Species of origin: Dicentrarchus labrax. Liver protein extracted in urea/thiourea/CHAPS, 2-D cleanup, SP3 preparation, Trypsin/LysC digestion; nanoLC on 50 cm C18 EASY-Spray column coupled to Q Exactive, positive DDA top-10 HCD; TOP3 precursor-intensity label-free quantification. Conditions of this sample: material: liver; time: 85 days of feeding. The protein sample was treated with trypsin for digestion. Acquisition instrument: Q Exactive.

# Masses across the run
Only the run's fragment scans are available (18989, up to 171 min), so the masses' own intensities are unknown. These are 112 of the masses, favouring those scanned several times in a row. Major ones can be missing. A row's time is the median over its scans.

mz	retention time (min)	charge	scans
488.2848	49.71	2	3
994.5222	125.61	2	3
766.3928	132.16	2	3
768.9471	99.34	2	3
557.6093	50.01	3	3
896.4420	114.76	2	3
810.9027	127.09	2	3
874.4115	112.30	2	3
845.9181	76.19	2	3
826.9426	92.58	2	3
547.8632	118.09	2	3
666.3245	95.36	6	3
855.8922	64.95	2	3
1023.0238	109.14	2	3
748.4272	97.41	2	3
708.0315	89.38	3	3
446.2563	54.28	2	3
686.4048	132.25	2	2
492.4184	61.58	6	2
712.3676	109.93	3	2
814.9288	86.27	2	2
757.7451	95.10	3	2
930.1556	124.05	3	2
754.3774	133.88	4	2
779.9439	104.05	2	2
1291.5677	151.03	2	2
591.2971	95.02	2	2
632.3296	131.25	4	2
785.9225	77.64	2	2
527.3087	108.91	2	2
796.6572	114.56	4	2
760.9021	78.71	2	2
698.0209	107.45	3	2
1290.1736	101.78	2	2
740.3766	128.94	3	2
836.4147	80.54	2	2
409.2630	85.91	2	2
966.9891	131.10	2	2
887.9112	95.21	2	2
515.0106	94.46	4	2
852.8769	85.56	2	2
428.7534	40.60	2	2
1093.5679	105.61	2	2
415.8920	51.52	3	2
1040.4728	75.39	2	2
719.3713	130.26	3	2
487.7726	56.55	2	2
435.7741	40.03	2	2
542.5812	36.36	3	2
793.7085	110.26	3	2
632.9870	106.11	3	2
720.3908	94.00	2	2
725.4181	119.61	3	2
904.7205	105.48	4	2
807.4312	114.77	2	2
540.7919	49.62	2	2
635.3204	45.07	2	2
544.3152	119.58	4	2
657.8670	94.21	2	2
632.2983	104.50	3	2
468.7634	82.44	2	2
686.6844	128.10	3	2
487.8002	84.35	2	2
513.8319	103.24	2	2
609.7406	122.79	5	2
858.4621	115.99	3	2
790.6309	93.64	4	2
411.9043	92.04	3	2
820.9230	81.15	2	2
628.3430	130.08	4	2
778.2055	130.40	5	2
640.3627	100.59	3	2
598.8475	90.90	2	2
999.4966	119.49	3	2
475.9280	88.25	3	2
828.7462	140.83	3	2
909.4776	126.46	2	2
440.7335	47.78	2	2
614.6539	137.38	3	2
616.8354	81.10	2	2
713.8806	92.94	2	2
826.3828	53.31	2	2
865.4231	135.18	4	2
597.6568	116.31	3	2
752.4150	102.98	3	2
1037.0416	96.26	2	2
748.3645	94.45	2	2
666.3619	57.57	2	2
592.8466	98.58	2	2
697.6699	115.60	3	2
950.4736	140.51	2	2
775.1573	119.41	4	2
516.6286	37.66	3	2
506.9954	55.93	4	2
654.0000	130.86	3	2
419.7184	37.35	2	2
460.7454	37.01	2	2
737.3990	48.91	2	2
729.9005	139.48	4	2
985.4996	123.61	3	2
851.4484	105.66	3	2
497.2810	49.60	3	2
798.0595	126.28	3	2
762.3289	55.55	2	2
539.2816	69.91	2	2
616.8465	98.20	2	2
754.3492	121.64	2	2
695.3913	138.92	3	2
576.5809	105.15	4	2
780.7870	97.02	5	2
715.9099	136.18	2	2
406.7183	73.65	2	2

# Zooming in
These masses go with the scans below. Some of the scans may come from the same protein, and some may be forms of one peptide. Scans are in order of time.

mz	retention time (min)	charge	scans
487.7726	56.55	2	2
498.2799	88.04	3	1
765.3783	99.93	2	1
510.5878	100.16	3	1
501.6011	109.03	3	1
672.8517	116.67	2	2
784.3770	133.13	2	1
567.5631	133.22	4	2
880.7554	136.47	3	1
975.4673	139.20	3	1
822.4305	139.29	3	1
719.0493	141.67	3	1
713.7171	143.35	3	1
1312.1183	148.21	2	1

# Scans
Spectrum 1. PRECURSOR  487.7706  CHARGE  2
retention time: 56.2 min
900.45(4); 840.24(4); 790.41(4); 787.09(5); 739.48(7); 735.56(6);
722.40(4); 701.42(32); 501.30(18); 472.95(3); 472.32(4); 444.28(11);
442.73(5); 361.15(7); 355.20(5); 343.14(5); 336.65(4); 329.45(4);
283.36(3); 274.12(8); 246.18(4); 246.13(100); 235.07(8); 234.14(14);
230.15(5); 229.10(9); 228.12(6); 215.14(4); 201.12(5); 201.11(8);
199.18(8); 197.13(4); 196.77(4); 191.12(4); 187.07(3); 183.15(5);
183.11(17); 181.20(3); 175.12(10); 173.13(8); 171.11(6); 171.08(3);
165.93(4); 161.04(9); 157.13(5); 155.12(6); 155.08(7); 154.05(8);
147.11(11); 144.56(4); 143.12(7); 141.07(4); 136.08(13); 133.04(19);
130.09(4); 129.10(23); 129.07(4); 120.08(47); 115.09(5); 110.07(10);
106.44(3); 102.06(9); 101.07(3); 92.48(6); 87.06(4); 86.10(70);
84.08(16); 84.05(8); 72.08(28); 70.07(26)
Annotated peaks: 246.13 = a2, 86.10 = imm. L/I, 701.42 = y7, 70.07 = imm. P, 129.10 = y1-H2O, 133.04 = a1, 501.30 = y5, 183.11 = internal IS-H2O, 84.08 = imm. K-NH3, 234.14 = y2, 444.28 = y4, 147.11 = y1, 274.12 = b2, 173.13 = internal IS-CO, 361.15 = b3, 155.08 = internal GP, 143.12 = internal IG-CO, 171.11 = internal IG, 343.14 = b3-H2O, 355.20 = internal SIGP, 201.12 = internal IS, 130.09 = y1-NH3
Candidate peptides:
#1 C(+57.02)ISIGPISK (confidence 99%)
Protein: Terpene cyclase/mutase family member (lss, A0A8C4I6W1)

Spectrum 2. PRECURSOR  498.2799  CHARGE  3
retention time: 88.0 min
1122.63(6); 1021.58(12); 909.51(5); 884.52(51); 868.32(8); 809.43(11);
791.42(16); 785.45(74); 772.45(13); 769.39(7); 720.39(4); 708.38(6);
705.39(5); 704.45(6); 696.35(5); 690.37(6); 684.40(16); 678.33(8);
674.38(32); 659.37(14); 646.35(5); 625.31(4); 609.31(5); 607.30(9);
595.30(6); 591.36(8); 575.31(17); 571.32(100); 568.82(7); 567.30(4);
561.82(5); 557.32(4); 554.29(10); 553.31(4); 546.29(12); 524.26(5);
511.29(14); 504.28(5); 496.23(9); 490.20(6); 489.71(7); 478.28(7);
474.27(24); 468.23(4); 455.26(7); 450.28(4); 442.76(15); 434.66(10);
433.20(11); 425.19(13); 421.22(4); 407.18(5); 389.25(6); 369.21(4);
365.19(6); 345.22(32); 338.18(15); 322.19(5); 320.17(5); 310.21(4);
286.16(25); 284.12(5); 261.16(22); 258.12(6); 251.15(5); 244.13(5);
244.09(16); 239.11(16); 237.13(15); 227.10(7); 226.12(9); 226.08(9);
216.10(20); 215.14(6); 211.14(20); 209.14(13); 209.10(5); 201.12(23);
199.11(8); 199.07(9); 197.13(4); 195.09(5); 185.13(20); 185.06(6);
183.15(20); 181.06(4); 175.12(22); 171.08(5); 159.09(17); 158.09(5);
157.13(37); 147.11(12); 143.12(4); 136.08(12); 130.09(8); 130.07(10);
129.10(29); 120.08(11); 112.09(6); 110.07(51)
Annotated peaks: 571.32 = y5, 785.45 = y7, 110.07 = imm. H, 884.52 = y8, 157.13 = a2, 345.22 = y3, 286.16 = y5++, 474.27 = y4, 201.12 = internal VT, 175.12 = y1, 211.14 = internal IP, 185.13 = b2, 183.15 = internal IP-CO, 159.09 = imm. W, 791.42 = b7-H2O, 239.11 = internal TH, 684.40 = y6, 442.76 = y8++, 237.13 = internal HV, 338.18 = internal THV, 511.29 = y9++, 425.19 = internal WTH, 209.14 = internal HV-CO, 1021.58 = y9, 809.43 = b7, 554.29 = y5-NH3, 496.23 = internal AWTH, 199.11 = internal PE-CO, 227.10 = internal PE, 690.37 = y12++, 708.38 = b6, 215.14 = internal TI, 1122.63 = y10, 258.12 = internal AW, 112.09 = imm. R-NH3, 609.31 = b5, 284.12 = internal PEG, 407.18 = internal WTH-H2O, 320.17 = internal THV-H2O, 561.82 = y10++, 524.26 = internal WTHV, 646.35 = y11-NH3++, 158.09 = y1-NH3, 197.13 = internal TI-H2O, 553.31 = y5-H2O
Candidate peptides:
#1 IAWTHVTIPEGLR (confidence 99%)
Protein: Toll interacting protein (tollip, A0A8P4KDU9)

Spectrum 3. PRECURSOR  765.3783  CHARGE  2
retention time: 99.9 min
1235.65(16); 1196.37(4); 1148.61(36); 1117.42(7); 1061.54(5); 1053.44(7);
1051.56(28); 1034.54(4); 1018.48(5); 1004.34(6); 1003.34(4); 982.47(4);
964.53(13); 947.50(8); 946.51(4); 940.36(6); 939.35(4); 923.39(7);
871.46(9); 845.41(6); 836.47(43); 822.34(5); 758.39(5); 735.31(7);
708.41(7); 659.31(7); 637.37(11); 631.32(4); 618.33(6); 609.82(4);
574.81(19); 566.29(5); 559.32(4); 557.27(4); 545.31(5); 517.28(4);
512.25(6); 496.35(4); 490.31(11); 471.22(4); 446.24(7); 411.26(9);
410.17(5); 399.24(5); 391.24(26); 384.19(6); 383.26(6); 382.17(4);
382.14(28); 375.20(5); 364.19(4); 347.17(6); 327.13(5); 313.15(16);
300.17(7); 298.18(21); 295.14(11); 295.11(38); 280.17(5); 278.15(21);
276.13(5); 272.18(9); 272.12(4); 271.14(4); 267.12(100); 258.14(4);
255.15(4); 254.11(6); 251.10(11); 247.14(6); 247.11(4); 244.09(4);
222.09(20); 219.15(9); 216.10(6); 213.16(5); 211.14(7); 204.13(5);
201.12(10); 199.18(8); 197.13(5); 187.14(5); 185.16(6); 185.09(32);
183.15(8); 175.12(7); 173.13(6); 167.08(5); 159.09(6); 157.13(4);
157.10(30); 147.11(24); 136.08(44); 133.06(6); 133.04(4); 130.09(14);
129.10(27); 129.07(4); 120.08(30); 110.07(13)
Annotated peaks: 267.12 = a2, 136.08 = imm. Y, 836.47 = y8, 295.11 = b2, 1148.61 = y11, 185.09 = internal SP, 157.10 = internal SP-CO, 120.08 = imm. F, 382.14 = b3, 1051.56 = y10, 129.10 = y1-H2O, 391.24 = y3, 147.11 = y1, 278.15 = y2, 574.81 = y11++, 1235.65 = y12, 313.15 = internal PSQ, 130.09 = y1-NH3, 964.53 = y9, 490.31 = y4, 295.14 = internal PSQ-H2O, 251.10 = internal YS, 637.37 = y5, 219.15 = internal FV-CO, 947.50 = y9-NH3, 708.41 = y6, 512.25 = internal PSQAGA, 185.16 = internal VL-CO, 216.10 = internal SQ, 247.14 = internal FV, 618.33 = y12++, 254.11 = internal SPS-H2O, 384.19 = internal PSQA, 347.17 = internal AGAF, 213.16 = internal VL, 375.20 = internal GAFV, 566.29 = y11-NH3++, 822.34 = b8, 167.08 = internal SP-H2O, 276.13 = internal GAF, 272.12 = internal SPS, 129.07 = internal AG, 1034.54 = y10-NH3, 517.28 = y10-H2O++
Candidate peptides:
#1 MYSPSQAGAFVLMK (confidence 99%)
Protein: Stress-70 protein, mitochondrial (hspa9, A0A8C4HGC6)

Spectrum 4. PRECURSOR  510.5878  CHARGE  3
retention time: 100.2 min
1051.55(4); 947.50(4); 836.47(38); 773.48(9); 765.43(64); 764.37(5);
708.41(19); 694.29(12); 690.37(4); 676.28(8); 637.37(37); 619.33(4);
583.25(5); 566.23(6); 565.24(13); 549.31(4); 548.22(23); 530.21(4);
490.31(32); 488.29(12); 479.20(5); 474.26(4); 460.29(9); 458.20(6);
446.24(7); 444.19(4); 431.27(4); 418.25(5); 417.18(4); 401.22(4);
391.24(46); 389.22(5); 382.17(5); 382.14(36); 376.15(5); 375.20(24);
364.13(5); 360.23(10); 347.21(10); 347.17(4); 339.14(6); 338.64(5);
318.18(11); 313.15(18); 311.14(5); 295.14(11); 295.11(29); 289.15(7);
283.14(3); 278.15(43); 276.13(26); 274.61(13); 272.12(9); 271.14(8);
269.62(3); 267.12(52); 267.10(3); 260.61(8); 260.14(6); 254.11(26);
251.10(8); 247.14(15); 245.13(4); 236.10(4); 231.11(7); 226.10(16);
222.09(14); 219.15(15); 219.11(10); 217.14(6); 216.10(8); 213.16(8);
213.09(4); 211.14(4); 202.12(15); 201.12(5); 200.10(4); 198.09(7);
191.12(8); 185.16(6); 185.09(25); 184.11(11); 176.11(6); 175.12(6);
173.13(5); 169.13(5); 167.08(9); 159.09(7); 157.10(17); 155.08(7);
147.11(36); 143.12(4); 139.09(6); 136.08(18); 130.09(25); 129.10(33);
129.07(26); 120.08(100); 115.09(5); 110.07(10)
Same neutral mass as scan 3, at another charge and at about the same time. Shared peaks include scan 3's y1, y2, y3, y4, y5, y6, y8 and y10.
Annotated peaks: 120.08 = imm. F, 765.43 = y7, 267.12 = a2, 391.24 = y3, 278.15 = y2, 836.47 = y8, 637.37 = y5, 147.11 = y1, 382.14 = b3, 129.10 = y1-H2O, 490.31 = y4, 295.11 = b2, 254.11 = internal SPS-H2O, 129.07 = internal AG, 276.13 = internal GAF, 185.09 = internal SP, 130.09 = y1-NH3, 375.20 = internal GAFV, 548.22 = b5-H2O, 708.41 = y6, 313.15 = internal PSQ, 136.08 = imm. Y, 157.10 = internal SP-CO, 219.15 = internal FV-CO, 247.14 = internal FV, 694.29 = b6, 318.18 = internal AFV, 295.14 = internal PSQ-H2O, 219.11 = internal AF, 360.23 = internal FVL, 167.08 = internal SP-H2O, 272.12 = internal SPS, 191.12 = internal AF-CO, 251.10 = internal YS, 216.10 = internal SQ, 213.16 = internal VL, 676.28 = b6-H2O, 198.09 = internal SQ-H2O, 217.14 = internal LM-CO, 260.14 = y2-H2O, 185.16 = internal VL-CO, 566.23 = b5, 479.20 = b4, 364.13 = b3-H2O, 347.17 = internal AGAF, 200.10 = internal QA, 245.13 = internal LM, 947.50 = y9-NH3, 1051.55 = y10, 431.27 = internal AFVL
Candidate peptides:
#1 MYSPSQAGAFVLMK (confidence 99%)
Protein: Stress-70 protein, mitochondrial (hspa9, A0A8C4HGC6)

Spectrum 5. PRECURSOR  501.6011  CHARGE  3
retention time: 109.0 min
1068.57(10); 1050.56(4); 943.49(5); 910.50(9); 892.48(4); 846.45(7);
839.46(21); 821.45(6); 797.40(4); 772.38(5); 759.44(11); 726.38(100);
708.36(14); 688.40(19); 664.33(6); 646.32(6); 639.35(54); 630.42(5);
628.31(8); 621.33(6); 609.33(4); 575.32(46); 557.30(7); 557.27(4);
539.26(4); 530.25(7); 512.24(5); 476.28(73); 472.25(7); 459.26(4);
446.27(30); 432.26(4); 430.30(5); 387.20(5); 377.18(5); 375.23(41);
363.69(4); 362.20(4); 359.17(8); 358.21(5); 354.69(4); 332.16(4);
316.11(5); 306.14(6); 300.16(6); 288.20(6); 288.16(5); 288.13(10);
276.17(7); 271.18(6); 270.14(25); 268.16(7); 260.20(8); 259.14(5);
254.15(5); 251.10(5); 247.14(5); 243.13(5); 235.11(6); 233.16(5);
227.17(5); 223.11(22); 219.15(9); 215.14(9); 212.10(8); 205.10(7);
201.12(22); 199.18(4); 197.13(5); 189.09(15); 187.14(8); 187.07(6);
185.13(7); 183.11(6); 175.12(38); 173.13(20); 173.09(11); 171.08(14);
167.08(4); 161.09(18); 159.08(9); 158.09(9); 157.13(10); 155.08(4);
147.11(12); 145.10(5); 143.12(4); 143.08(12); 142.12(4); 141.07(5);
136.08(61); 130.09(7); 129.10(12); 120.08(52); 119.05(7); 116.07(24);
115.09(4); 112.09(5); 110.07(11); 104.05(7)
Annotated peaks: 726.38 = y6, 476.28 = y4, 136.08 = imm. Y, 639.35 = y5, 120.08 = imm. F, 375.23 = y3, 175.12 = y1, 270.14 = b3-H2O, 201.12 = internal TV, 223.11 = internal SY-CO, 839.46 = y7, 173.13 = internal TV-CO, 161.09 = a2, 189.09 = b2, 708.36 = y6-H2O, 171.08 = b2-H2O, 173.09 = internal TA, 288.13 = internal FGT-H2O, 1068.57 = y10, 157.13 = internal AL-CO, 159.08 = internal GT, 910.50 = y8, 219.15 = internal VF-CO, 158.09 = y1-NH3, 185.13 = internal AL, 205.10 = internal FG, 821.45 = y7-H2O, 646.32 = b7-H2O, 621.33 = y5-H2O, 306.14 = internal FGT, 271.18 = y2-NH3, 183.11 = internal TV-H2O, 664.33 = b7, 288.20 = y2, 145.10 = internal TA-CO, 358.21 = y3-NH3, 247.14 = internal VF, 377.18 = internal FGTA, 251.10 = internal SY, 112.09 = imm. R-NH3, 288.16 = b3, 141.07 = internal GT-H2O, 155.08 = internal TA-H2O, 459.26 = y4-NH3, 892.48 = y8-H2O, 1050.56 = y10-H2O, 354.69 = y6-H2O++
Candidate peptides:
#1 STVFGTALSYTSLR (confidence 99%)
Protein: Terpene cyclase/mutase family member (lss, A0A8C4I6W1)

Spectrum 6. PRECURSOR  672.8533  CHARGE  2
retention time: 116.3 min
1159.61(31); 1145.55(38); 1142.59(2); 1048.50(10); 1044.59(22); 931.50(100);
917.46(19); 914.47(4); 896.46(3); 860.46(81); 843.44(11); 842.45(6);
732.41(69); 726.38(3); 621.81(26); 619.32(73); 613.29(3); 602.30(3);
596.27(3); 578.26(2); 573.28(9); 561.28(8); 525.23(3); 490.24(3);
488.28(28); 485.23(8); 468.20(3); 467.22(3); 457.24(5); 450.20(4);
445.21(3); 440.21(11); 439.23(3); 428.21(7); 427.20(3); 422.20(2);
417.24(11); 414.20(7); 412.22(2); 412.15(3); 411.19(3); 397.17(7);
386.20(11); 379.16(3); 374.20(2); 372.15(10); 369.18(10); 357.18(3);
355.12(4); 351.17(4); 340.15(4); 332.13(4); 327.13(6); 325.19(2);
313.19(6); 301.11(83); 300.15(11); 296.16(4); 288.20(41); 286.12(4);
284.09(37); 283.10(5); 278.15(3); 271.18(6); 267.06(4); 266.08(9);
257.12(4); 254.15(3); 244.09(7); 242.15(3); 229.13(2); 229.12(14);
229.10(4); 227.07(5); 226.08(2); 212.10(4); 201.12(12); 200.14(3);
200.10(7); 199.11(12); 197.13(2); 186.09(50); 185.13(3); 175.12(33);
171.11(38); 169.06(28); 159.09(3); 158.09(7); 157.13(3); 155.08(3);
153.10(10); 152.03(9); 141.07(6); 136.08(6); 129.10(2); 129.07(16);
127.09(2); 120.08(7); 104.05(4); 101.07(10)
Annotated peaks: 931.50 = y8, 301.11 = b3, 860.46 = y7, 619.32 = y5, 732.41 = y6, 186.09 = b2, 288.20 = y2, 284.09 = b3-NH3, 175.12 = y1, 1159.61 = y10, 488.28 = y4, 169.06 = b2-NH3, 1044.59 = y9, 229.12 = internal DL, 201.12 = internal DL-CO, 843.44 = y7-NH3, 386.20 = a4, 417.24 = y3, 300.15 = internal DLA, 101.07 = imm. Q, 485.23 = b5, 428.21 = internal QDLA, 200.10 = internal AQ, 158.09 = a2, 397.17 = b4-NH3, 414.20 = b4, 244.09 = internal QD, 842.45 = y7-H2O, 313.19 = internal LAQ, 271.18 = y2-NH3, 283.10 = b3-H2O, 457.24 = a5, 914.47 = y8-NH3, 332.13 = internal MAE, 104.05 = imm. M, 357.18 = internal QDL, 602.30 = y5-NH3, 242.15 = internal QI, 613.29 = b6, 185.13 = internal LA, 467.22 = b5-H2O, 596.27 = b6-NH3, 445.21 = internal IMAE, 468.20 = b5-NH3, 157.13 = internal LA-CO, 726.38 = b7, 1142.59 = y10-NH3
Candidate peptides:
#1 GQDLAQIMAEIR (confidence 99%)
Protein: Keratin 18a, tandem duplicate 1 (LOC127377292, A0A8P4KAR8) (or a close relative)
Likely also present: TPPMGWLAWER (2+, m/z 672.33): 199.11 = b2, 296.16 = b3, 427.20 = b4, 490.24 = y3, 561.28 = y4, 917.46 = y7, 1048.50 = y8, 1145.55 = y9

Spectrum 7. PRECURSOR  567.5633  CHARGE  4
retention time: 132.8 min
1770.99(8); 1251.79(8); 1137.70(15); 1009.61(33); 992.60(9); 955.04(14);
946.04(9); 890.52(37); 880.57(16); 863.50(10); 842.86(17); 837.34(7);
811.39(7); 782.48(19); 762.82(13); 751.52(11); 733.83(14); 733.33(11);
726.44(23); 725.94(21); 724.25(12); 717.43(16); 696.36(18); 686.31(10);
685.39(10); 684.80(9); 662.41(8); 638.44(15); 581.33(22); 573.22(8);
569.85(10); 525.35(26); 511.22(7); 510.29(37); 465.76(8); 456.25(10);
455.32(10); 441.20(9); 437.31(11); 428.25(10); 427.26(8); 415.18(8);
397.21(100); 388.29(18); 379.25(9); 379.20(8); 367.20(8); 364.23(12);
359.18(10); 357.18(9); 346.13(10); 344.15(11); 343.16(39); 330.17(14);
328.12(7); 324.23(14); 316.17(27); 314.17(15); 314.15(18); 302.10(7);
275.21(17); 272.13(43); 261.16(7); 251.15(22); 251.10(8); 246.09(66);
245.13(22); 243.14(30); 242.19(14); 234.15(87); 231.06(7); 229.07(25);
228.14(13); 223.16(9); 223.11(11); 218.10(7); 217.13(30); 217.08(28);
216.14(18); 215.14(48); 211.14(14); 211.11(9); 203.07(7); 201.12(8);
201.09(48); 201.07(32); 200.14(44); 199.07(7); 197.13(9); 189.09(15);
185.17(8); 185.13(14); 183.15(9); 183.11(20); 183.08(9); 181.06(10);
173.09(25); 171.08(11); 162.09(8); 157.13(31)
Annotated peaks: 246.09 = b2, 890.52 = y15++, 1009.61 = y8, 525.35 = y4, 229.07 = b2-NH3, 726.44 = y12++ isotope, 725.94 = y12++, 782.48 = y13++, 388.29 = y3, 275.21 = y2, 880.57 = y7, 1137.70 = y9, 638.44 = y5, 314.17 = internal IEA, 955.04 = y16++, 330.17 = internal LES, 364.23 = internal LIH, 751.52 = y6, 346.13 = internal ESE, 359.18 = b3, 357.18 = internal NLE, 946.04 = y16-H2O++, 379.25 = internal HLK, 427.26 = internal IEAL, 218.10 = a2, 328.12 = internal ESE-H2O
Candidate peptides:
#1 MNLESEIEALKEELIHLKK (confidence 99%)
Protein: Keratin 18a, tandem duplicate 1 (LOC127377292, A0A8P4KAR8) (or a close relative)

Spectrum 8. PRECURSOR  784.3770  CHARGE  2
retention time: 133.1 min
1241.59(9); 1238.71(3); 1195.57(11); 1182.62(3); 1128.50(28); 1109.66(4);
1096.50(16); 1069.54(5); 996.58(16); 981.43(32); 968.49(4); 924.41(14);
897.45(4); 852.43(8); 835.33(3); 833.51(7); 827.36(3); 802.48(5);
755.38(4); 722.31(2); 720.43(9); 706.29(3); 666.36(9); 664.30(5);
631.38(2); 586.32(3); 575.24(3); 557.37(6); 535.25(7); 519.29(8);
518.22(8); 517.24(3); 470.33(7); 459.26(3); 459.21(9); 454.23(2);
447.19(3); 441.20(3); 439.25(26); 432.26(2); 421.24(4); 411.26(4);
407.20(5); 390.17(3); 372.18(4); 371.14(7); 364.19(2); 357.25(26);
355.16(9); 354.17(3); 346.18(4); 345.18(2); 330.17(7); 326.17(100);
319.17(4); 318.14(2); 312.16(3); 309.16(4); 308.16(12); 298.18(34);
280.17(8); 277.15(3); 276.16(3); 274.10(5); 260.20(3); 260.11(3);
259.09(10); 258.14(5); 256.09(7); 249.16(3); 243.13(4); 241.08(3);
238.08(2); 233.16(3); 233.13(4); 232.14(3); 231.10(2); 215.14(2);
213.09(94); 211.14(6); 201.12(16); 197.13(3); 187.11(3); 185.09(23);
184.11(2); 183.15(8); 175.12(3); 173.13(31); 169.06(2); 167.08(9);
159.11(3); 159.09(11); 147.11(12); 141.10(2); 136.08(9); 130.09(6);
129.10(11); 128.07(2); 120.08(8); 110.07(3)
Annotated peaks: 1096.50 = y9, 1195.57 = y10, 159.09 = imm. W, 666.36 = y6, 355.16 = b4-H2O, 852.43 = y7, 519.29 = y5, 120.08 = imm. F, 256.09 = b3-H2O, 274.10 = b3, 319.17 = y3, 175.12 = y1, 232.14 = y2, 432.26 = y4, 169.06 = b2-H2O, 454.23 = b5-H2O
Candidate peptides:
#1 EGSVVDEWFSLSGR (confidence 90%)
Protein: Toll interacting protein (tollip, A0A8P4KDU9)
Likely also present: MGGSSGALYSLFLTAAAGHVTEGR (3+, m/z 785.06): 755.38 = y7, 897.45 = y9, 968.49 = y10, 1069.54 = y11, 1182.62 = y12

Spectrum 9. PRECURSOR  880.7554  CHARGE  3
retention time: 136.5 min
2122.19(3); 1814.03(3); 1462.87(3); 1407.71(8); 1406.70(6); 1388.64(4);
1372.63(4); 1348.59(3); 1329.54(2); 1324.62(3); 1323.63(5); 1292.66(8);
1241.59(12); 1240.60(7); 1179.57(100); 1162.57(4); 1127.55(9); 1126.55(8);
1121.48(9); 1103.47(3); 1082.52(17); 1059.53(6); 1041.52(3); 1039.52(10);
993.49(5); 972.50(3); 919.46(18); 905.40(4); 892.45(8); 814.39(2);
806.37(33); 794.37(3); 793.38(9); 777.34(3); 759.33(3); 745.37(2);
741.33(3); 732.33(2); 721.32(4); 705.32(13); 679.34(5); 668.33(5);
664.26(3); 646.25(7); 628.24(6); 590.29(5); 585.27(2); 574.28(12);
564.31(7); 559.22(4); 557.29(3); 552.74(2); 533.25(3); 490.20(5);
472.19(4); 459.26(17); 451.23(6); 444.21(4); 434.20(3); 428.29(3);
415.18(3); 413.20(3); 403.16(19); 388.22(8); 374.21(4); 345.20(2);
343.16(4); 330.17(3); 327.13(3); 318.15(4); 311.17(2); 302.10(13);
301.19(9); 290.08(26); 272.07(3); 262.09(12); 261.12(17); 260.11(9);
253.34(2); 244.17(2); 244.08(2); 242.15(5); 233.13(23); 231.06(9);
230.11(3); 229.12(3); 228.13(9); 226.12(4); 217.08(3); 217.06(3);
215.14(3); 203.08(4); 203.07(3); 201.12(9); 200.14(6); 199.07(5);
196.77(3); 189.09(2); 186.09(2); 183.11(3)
Annotated peaks: 1179.57 = y11, 806.37 = y8, 290.08 = b2, 233.13 = internal PY-CO, 403.16 = b3, 919.46 = y9, 1082.52 = y10, 261.12 = internal PY, 459.26 = y5, 705.32 = y7, 574.28 = y6, 262.09 = a2, 201.12 = internal LS, 1121.48 = b10, 228.13 = internal IN, 301.19 = y3, 388.22 = y4, 1292.66 = y12, 1407.71 = y13 isotope, 646.25 = b6-H2O, 1406.70 = y13, 451.23 = y9-H2O++, 200.14 = internal IN-CO, 590.29 = y11++, 242.15 = internal LQ, 199.07 = internal TD-H2O, 490.20 = b4, 905.40 = b8, 374.21 = internal LPY, 343.16 = internal DIN, 472.19 = b4-H2O, 721.32 = internal PYLTMD, 444.21 = internal TDIN, 559.22 = b5-H2O, 229.12 = internal DI, 217.08 = internal TD, 1103.47 = b10-H2O, 777.34 = b7, 759.33 = b7-H2O, 230.11 = internal QT, 215.14 = internal LT, 664.26 = b6, 533.25 = y10-NH3++, 183.11 = internal LS-H2O, 272.07 = b2-H2O, 330.17 = internal ELS, 244.17 = y2, 189.09 = internal TD-CO
Candidate peptides:
#1 C(+57.02)ELSSSLQTDINLPYLTMDASGPK (confidence 99%)
Protein: Stress-70 protein, mitochondrial (hspa9, A0A8C4HGC6)

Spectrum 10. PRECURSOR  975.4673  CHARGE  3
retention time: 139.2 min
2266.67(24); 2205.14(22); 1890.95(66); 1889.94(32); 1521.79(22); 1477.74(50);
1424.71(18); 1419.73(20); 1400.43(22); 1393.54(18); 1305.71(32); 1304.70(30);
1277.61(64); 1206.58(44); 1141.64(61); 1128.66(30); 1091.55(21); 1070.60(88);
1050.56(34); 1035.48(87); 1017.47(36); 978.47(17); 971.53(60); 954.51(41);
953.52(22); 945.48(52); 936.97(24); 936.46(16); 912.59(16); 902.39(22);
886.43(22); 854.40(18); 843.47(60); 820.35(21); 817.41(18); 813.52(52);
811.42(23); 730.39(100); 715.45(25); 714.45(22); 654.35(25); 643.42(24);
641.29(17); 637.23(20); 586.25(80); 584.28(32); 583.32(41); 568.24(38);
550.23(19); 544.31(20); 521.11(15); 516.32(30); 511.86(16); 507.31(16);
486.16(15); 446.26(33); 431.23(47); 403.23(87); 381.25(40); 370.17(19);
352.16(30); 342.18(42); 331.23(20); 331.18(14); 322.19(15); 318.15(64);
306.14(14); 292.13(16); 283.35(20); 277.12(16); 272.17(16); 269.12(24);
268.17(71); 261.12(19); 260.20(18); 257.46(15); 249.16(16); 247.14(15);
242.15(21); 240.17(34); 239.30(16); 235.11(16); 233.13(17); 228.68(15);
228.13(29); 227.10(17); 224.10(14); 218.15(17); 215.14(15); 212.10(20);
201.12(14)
Annotated peaks: -
Candidate peptides: no reliable match

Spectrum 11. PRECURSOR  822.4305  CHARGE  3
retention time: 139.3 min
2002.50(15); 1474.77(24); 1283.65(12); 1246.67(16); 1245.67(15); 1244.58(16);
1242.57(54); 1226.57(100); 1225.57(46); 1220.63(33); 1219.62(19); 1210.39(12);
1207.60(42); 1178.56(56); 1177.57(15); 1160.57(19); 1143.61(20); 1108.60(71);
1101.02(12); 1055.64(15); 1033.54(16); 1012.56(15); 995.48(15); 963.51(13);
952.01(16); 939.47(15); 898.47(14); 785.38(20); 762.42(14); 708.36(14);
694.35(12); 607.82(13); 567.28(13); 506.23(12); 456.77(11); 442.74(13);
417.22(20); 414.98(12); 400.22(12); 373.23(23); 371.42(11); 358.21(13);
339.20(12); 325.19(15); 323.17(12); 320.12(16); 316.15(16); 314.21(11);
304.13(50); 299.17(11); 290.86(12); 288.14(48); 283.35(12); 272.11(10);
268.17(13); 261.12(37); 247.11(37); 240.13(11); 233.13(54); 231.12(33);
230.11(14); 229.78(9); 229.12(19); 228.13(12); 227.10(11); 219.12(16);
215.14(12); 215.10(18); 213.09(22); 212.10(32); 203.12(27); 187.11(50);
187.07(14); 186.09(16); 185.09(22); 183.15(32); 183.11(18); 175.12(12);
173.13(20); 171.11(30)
Annotated peaks: 1108.60 = y10, 1220.63 = b11, 171.11 = b2, 1474.77 = y13, 785.38 = y7, 952.01 = y17++, 1033.54 = y18++, 1246.67 = y11 isotope, 1245.67 = y11, 898.47 = y8, 400.22 = b4, 299.17 = b3
Candidate peptides:
#1 GLQTYLDSITQHPLLSSSMFVK (confidence 90%)
Protein: PX domain containing serine/threonine kinase (pxk, A0A8C4D9E5)

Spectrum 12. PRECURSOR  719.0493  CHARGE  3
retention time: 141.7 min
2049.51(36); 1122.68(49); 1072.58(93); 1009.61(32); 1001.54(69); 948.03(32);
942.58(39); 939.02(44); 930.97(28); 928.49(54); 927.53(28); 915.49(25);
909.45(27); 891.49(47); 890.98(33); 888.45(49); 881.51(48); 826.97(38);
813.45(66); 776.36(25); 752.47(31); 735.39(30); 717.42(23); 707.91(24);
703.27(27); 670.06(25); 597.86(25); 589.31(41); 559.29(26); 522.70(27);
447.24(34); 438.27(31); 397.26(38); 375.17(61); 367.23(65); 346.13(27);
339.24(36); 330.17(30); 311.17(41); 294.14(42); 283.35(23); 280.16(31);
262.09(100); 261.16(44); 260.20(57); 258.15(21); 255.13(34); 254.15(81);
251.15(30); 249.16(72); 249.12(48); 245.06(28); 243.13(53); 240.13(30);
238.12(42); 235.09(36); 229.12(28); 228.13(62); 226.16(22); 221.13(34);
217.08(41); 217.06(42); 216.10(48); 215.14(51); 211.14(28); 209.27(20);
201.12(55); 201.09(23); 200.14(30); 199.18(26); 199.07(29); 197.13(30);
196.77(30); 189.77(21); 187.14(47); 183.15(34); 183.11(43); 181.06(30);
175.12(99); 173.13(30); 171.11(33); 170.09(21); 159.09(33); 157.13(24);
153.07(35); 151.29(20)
Annotated peaks: 262.09 = b2, 375.17 = b3, 260.20 = y2, 1122.68 = y9, 881.51 = y7, 891.49 = y15++ isotope, 939.02 = y16-NH3++, 311.17 = b3-CH4SO, 397.26 = y3, 890.98 = y15++, 1009.61 = y8, 752.47 = y6, 245.06 = b2-NH3
Candidate peptides:
#1 M(+15.99)NLESEIEALKEELIHLK (confidence 90%)
Protein: Keratin 18a, tandem duplicate 1 (LOC127377292, A0A8P4KAR8) (or a close relative)

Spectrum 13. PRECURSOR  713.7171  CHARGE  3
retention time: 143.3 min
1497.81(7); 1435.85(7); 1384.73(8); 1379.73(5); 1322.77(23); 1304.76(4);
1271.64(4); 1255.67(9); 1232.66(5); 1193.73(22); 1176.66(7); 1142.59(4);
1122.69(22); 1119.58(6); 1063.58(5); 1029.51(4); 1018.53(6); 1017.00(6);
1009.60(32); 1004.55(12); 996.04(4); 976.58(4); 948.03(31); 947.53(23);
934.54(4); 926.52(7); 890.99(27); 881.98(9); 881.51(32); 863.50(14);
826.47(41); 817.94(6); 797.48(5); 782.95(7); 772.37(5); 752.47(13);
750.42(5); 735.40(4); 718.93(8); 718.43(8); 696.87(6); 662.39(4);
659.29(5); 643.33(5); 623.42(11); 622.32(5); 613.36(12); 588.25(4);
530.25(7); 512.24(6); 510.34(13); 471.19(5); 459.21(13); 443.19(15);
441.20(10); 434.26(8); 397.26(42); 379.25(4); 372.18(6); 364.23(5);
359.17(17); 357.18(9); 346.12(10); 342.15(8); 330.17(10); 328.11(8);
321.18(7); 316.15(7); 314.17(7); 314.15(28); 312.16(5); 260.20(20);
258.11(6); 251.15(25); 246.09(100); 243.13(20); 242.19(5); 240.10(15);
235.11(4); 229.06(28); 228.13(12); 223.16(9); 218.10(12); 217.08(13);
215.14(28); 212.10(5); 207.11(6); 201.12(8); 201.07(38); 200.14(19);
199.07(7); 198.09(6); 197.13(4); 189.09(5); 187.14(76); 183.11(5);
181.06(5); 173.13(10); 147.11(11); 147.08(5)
Relative to scan 12, the neutral mass is about 16.00 Da lighter. Recurring here: scan 12's y2, y3, y6, y7, y8, y9 and y15++. Moved by the same mass: that scan's b2 to 246.09, b3 to 359.17.
Annotated peaks: 246.09 = b2, 397.26 = y3, 826.47 = y14++, 1009.60 = y8, 881.51 = y7, 948.03 = y16++ isotope, 229.06 = b2-NH3, 890.99 = y15++, 251.15 = internal IH, 947.53 = y16++, 1322.77 = y11, 1122.69 = y9, 1193.73 = y10, 260.20 = y2, 243.13 = internal LE, 200.14 = internal NL-CO, 359.17 = b3, 863.50 = y7-H2O, 217.08 = internal ES, 459.21 = internal LESE, 752.47 = y6, 510.34 = y4, 228.13 = internal NL, 1004.55 = y17++, 218.10 = a2, 623.42 = y5, 147.11 = y1, 346.12 = internal ESE, 330.17 = internal LES, 881.98 = y15-H2O++, 223.16 = internal IH-CO, 357.18 = internal NLE, 342.15 = b3-NH3, 328.11 = internal ESE-H2O, 718.93 = y12++ isotope, 718.43 = y12++, 314.17 = internal IEA, 199.07 = internal ES-H2O, 1435.85 = y12, 782.95 = y13++, 372.18 = internal EIE, 471.19 = b4-NH3, 242.19 = y2-H2O, 364.23 = internal LIH, 189.09 = internal ES-CO, 312.16 = internal LES-H2O, 379.25 = y3-H2O, 1304.76 = y11-H2O, 996.04 = y17-NH3++
Candidate peptides:
#1 MNLESEIEALKEELIHLK (confidence 99%)
Protein: Keratin 18a, tandem duplicate 1 (LOC127377292, A0A8P4KAR8) (or a close relative)
Likely also present: TIEQFSLDIC(+57.02)QHFLTSFNHVLSSK (4+, m/z 713.61): 215.14 = b2, 321.18 = y3, 434.26 = y4, 1018.53 = y9, 1119.58 = y10, 1232.66 = y11, 1379.73 = y12

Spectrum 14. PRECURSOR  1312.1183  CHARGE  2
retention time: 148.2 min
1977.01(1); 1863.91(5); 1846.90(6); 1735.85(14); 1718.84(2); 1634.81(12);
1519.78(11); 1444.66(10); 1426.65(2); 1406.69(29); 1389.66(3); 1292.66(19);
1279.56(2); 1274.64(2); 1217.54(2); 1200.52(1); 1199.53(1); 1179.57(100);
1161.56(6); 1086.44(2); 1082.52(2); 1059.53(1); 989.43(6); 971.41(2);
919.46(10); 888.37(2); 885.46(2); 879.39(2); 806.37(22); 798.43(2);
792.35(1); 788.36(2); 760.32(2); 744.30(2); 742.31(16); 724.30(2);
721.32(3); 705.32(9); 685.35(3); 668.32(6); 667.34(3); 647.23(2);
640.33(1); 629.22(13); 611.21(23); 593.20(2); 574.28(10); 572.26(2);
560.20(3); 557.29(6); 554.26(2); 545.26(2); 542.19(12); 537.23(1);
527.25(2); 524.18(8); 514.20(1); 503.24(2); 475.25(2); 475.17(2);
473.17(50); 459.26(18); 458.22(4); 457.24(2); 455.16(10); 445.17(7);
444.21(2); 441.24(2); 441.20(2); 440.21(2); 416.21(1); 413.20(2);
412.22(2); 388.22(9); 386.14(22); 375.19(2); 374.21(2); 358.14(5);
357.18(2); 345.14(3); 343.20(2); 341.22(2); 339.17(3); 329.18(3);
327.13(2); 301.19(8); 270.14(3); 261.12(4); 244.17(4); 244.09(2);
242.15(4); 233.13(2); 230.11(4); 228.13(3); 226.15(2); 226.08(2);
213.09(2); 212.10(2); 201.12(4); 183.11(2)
Relative to scan 9, the neutral mass is about 17.02 Da lighter. Recurring here: scan 9's y6, y7, y8, y9, y10, y11, y12 and y13. Shifted by that mass: scan 9's b3 to 386.14, b4 to 473.17, b6 to 647.23, b7 to 760.32, b8 to 888.37.
Annotated peaks: 1179.57 = y11, 473.17 = b4, 1406.69 = y13, 386.14 = b3, 806.37 = y8, 1292.66 = y12, 459.26 = y5, 742.31 = b7-H2O, 1735.85 = y16, 629.22 = b6-H2O, 1634.81 = y15, 542.19 = b5-H2O, 1519.78 = y14, 455.16 = b4-H2O, 1444.66 = b13, 574.28 = y6, 919.46 = y9, 388.22 = y4, 705.32 = y7, 301.19 = y3, 445.17 = a4, 1846.90 = y17-NH3, 989.43 = b9, 1161.56 = y11-H2O, 1863.91 = y17, 358.14 = a3, 201.12 = internal LS, 244.17 = y2, 242.15 = internal LQ, 458.22 = internal LQTD, 261.12 = internal PY, 230.11 = internal QT, 1389.66 = y13-NH3, 721.32 = internal PYLTMD, 329.18 = internal SLQ, 560.20 = b5, 228.13 = internal IN, 345.14 = internal QTD, 226.15 = y2-H2O, 1082.52 = y10, 183.11 = internal LS-H2O, 374.21 = internal LPY, 1718.84 = y16-NH3, 1426.65 = b13-H2O, 343.20 = internal LQT, 971.41 = b9-H2O, 341.22 = internal INL, 1086.44 = b10-H2O, 788.36 = y8-H2O, 475.25 = internal PYLT, 1217.54 = b11, 444.21 = internal TDIN, 441.24 = y5-H2O, 760.32 = b7, 375.19 = internal LSSS, 233.13 = internal PY-CO, 647.23 = b6, 212.10 = internal QT-H2O, 327.13 = internal QTD-H2O, 1274.64 = y12-H2O, 888.37 = b8, 1977.01 = y18, 1200.52 = b11-H2O isotope, 1199.53 = b11-H2O, 416.21 = internal SSLQ
Candidate peptides:
#1 C(+39.99)ELSSSLQTDINLPYLTMDASGPK (confidence 70%)
#2 anything else (confidence 30%)
Protein: Stress-70 protein, mitochondrial (hspa9, A0A8C4HGC6), if the peptide is right

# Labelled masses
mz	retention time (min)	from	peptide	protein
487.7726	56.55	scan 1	C(+57.02)ISIGPISK	lss
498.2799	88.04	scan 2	IAWTHVTIPEGLR	tollip
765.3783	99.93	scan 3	MYSPSQAGAFVLMK	hspa9
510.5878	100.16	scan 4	MYSPSQAGAFVLMK	hspa9
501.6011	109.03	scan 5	STVFGTALSYTSLR	lss
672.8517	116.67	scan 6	GQDLAQIMAEIR	Keratin 18a, tandem duplicate 1 (A0A8P4KAR8) (or a close relative)
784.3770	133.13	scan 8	EGSVVDEWFSLSGR	tollip
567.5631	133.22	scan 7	MNLESEIEALKEELIHLKK	Keratin 18a, tandem duplicate 1 (A0A8P4KAR8) (or a close relative)
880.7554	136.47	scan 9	C(+57.02)ELSSSLQTDINLPYLTMDASGPK	hspa9
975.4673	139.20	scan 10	unassigned	-
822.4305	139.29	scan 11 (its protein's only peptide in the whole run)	GLQTYLDSITQHPLLSSSMFVK	pxk (rests on one peptide)
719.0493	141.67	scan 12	M(+15.99)NLESEIEALKEELIHLK	Keratin 18a, tandem duplicate 1 (A0A8P4KAR8) (or a close relative)
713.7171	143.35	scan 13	MNLESEIEALKEELIHLK	Keratin 18a, tandem duplicate 1 (A0A8P4KAR8) (or a close relative)
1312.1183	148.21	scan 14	C(+39.99)ELSSSLQTDINLPYLTMDASGPK (uncertain)	hspa9, if the peptide is right

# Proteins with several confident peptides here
- Scans 1 and 5: 2 peptides of Terpene cyclase/mutase family member (lss, A0A8C4I6W1). These scans cover residues 150-163 and 333-341 of its 735 residues.
- Scans 2 and 8: 2 peptides of Toll interacting protein (tollip, A0A8P4KDU9). These scans cover residues 128-154 of its 272 residues.
- Scans 3, 4 and 9: 2 peptides of Stress-70 protein, mitochondrial (hspa9, A0A8C4HGC6). These scans cover residues 160-173 and 317-340 of its 685 residues. Scan 14 may belong here too.
- Scans 6, 7, 12 and 13: 3 peptides of Keratin 18a, tandem duplicate 1 (LOC127377292, A0A8P4KAR8). These scans cover residues 203-221 and 248-259 of its 433 residues.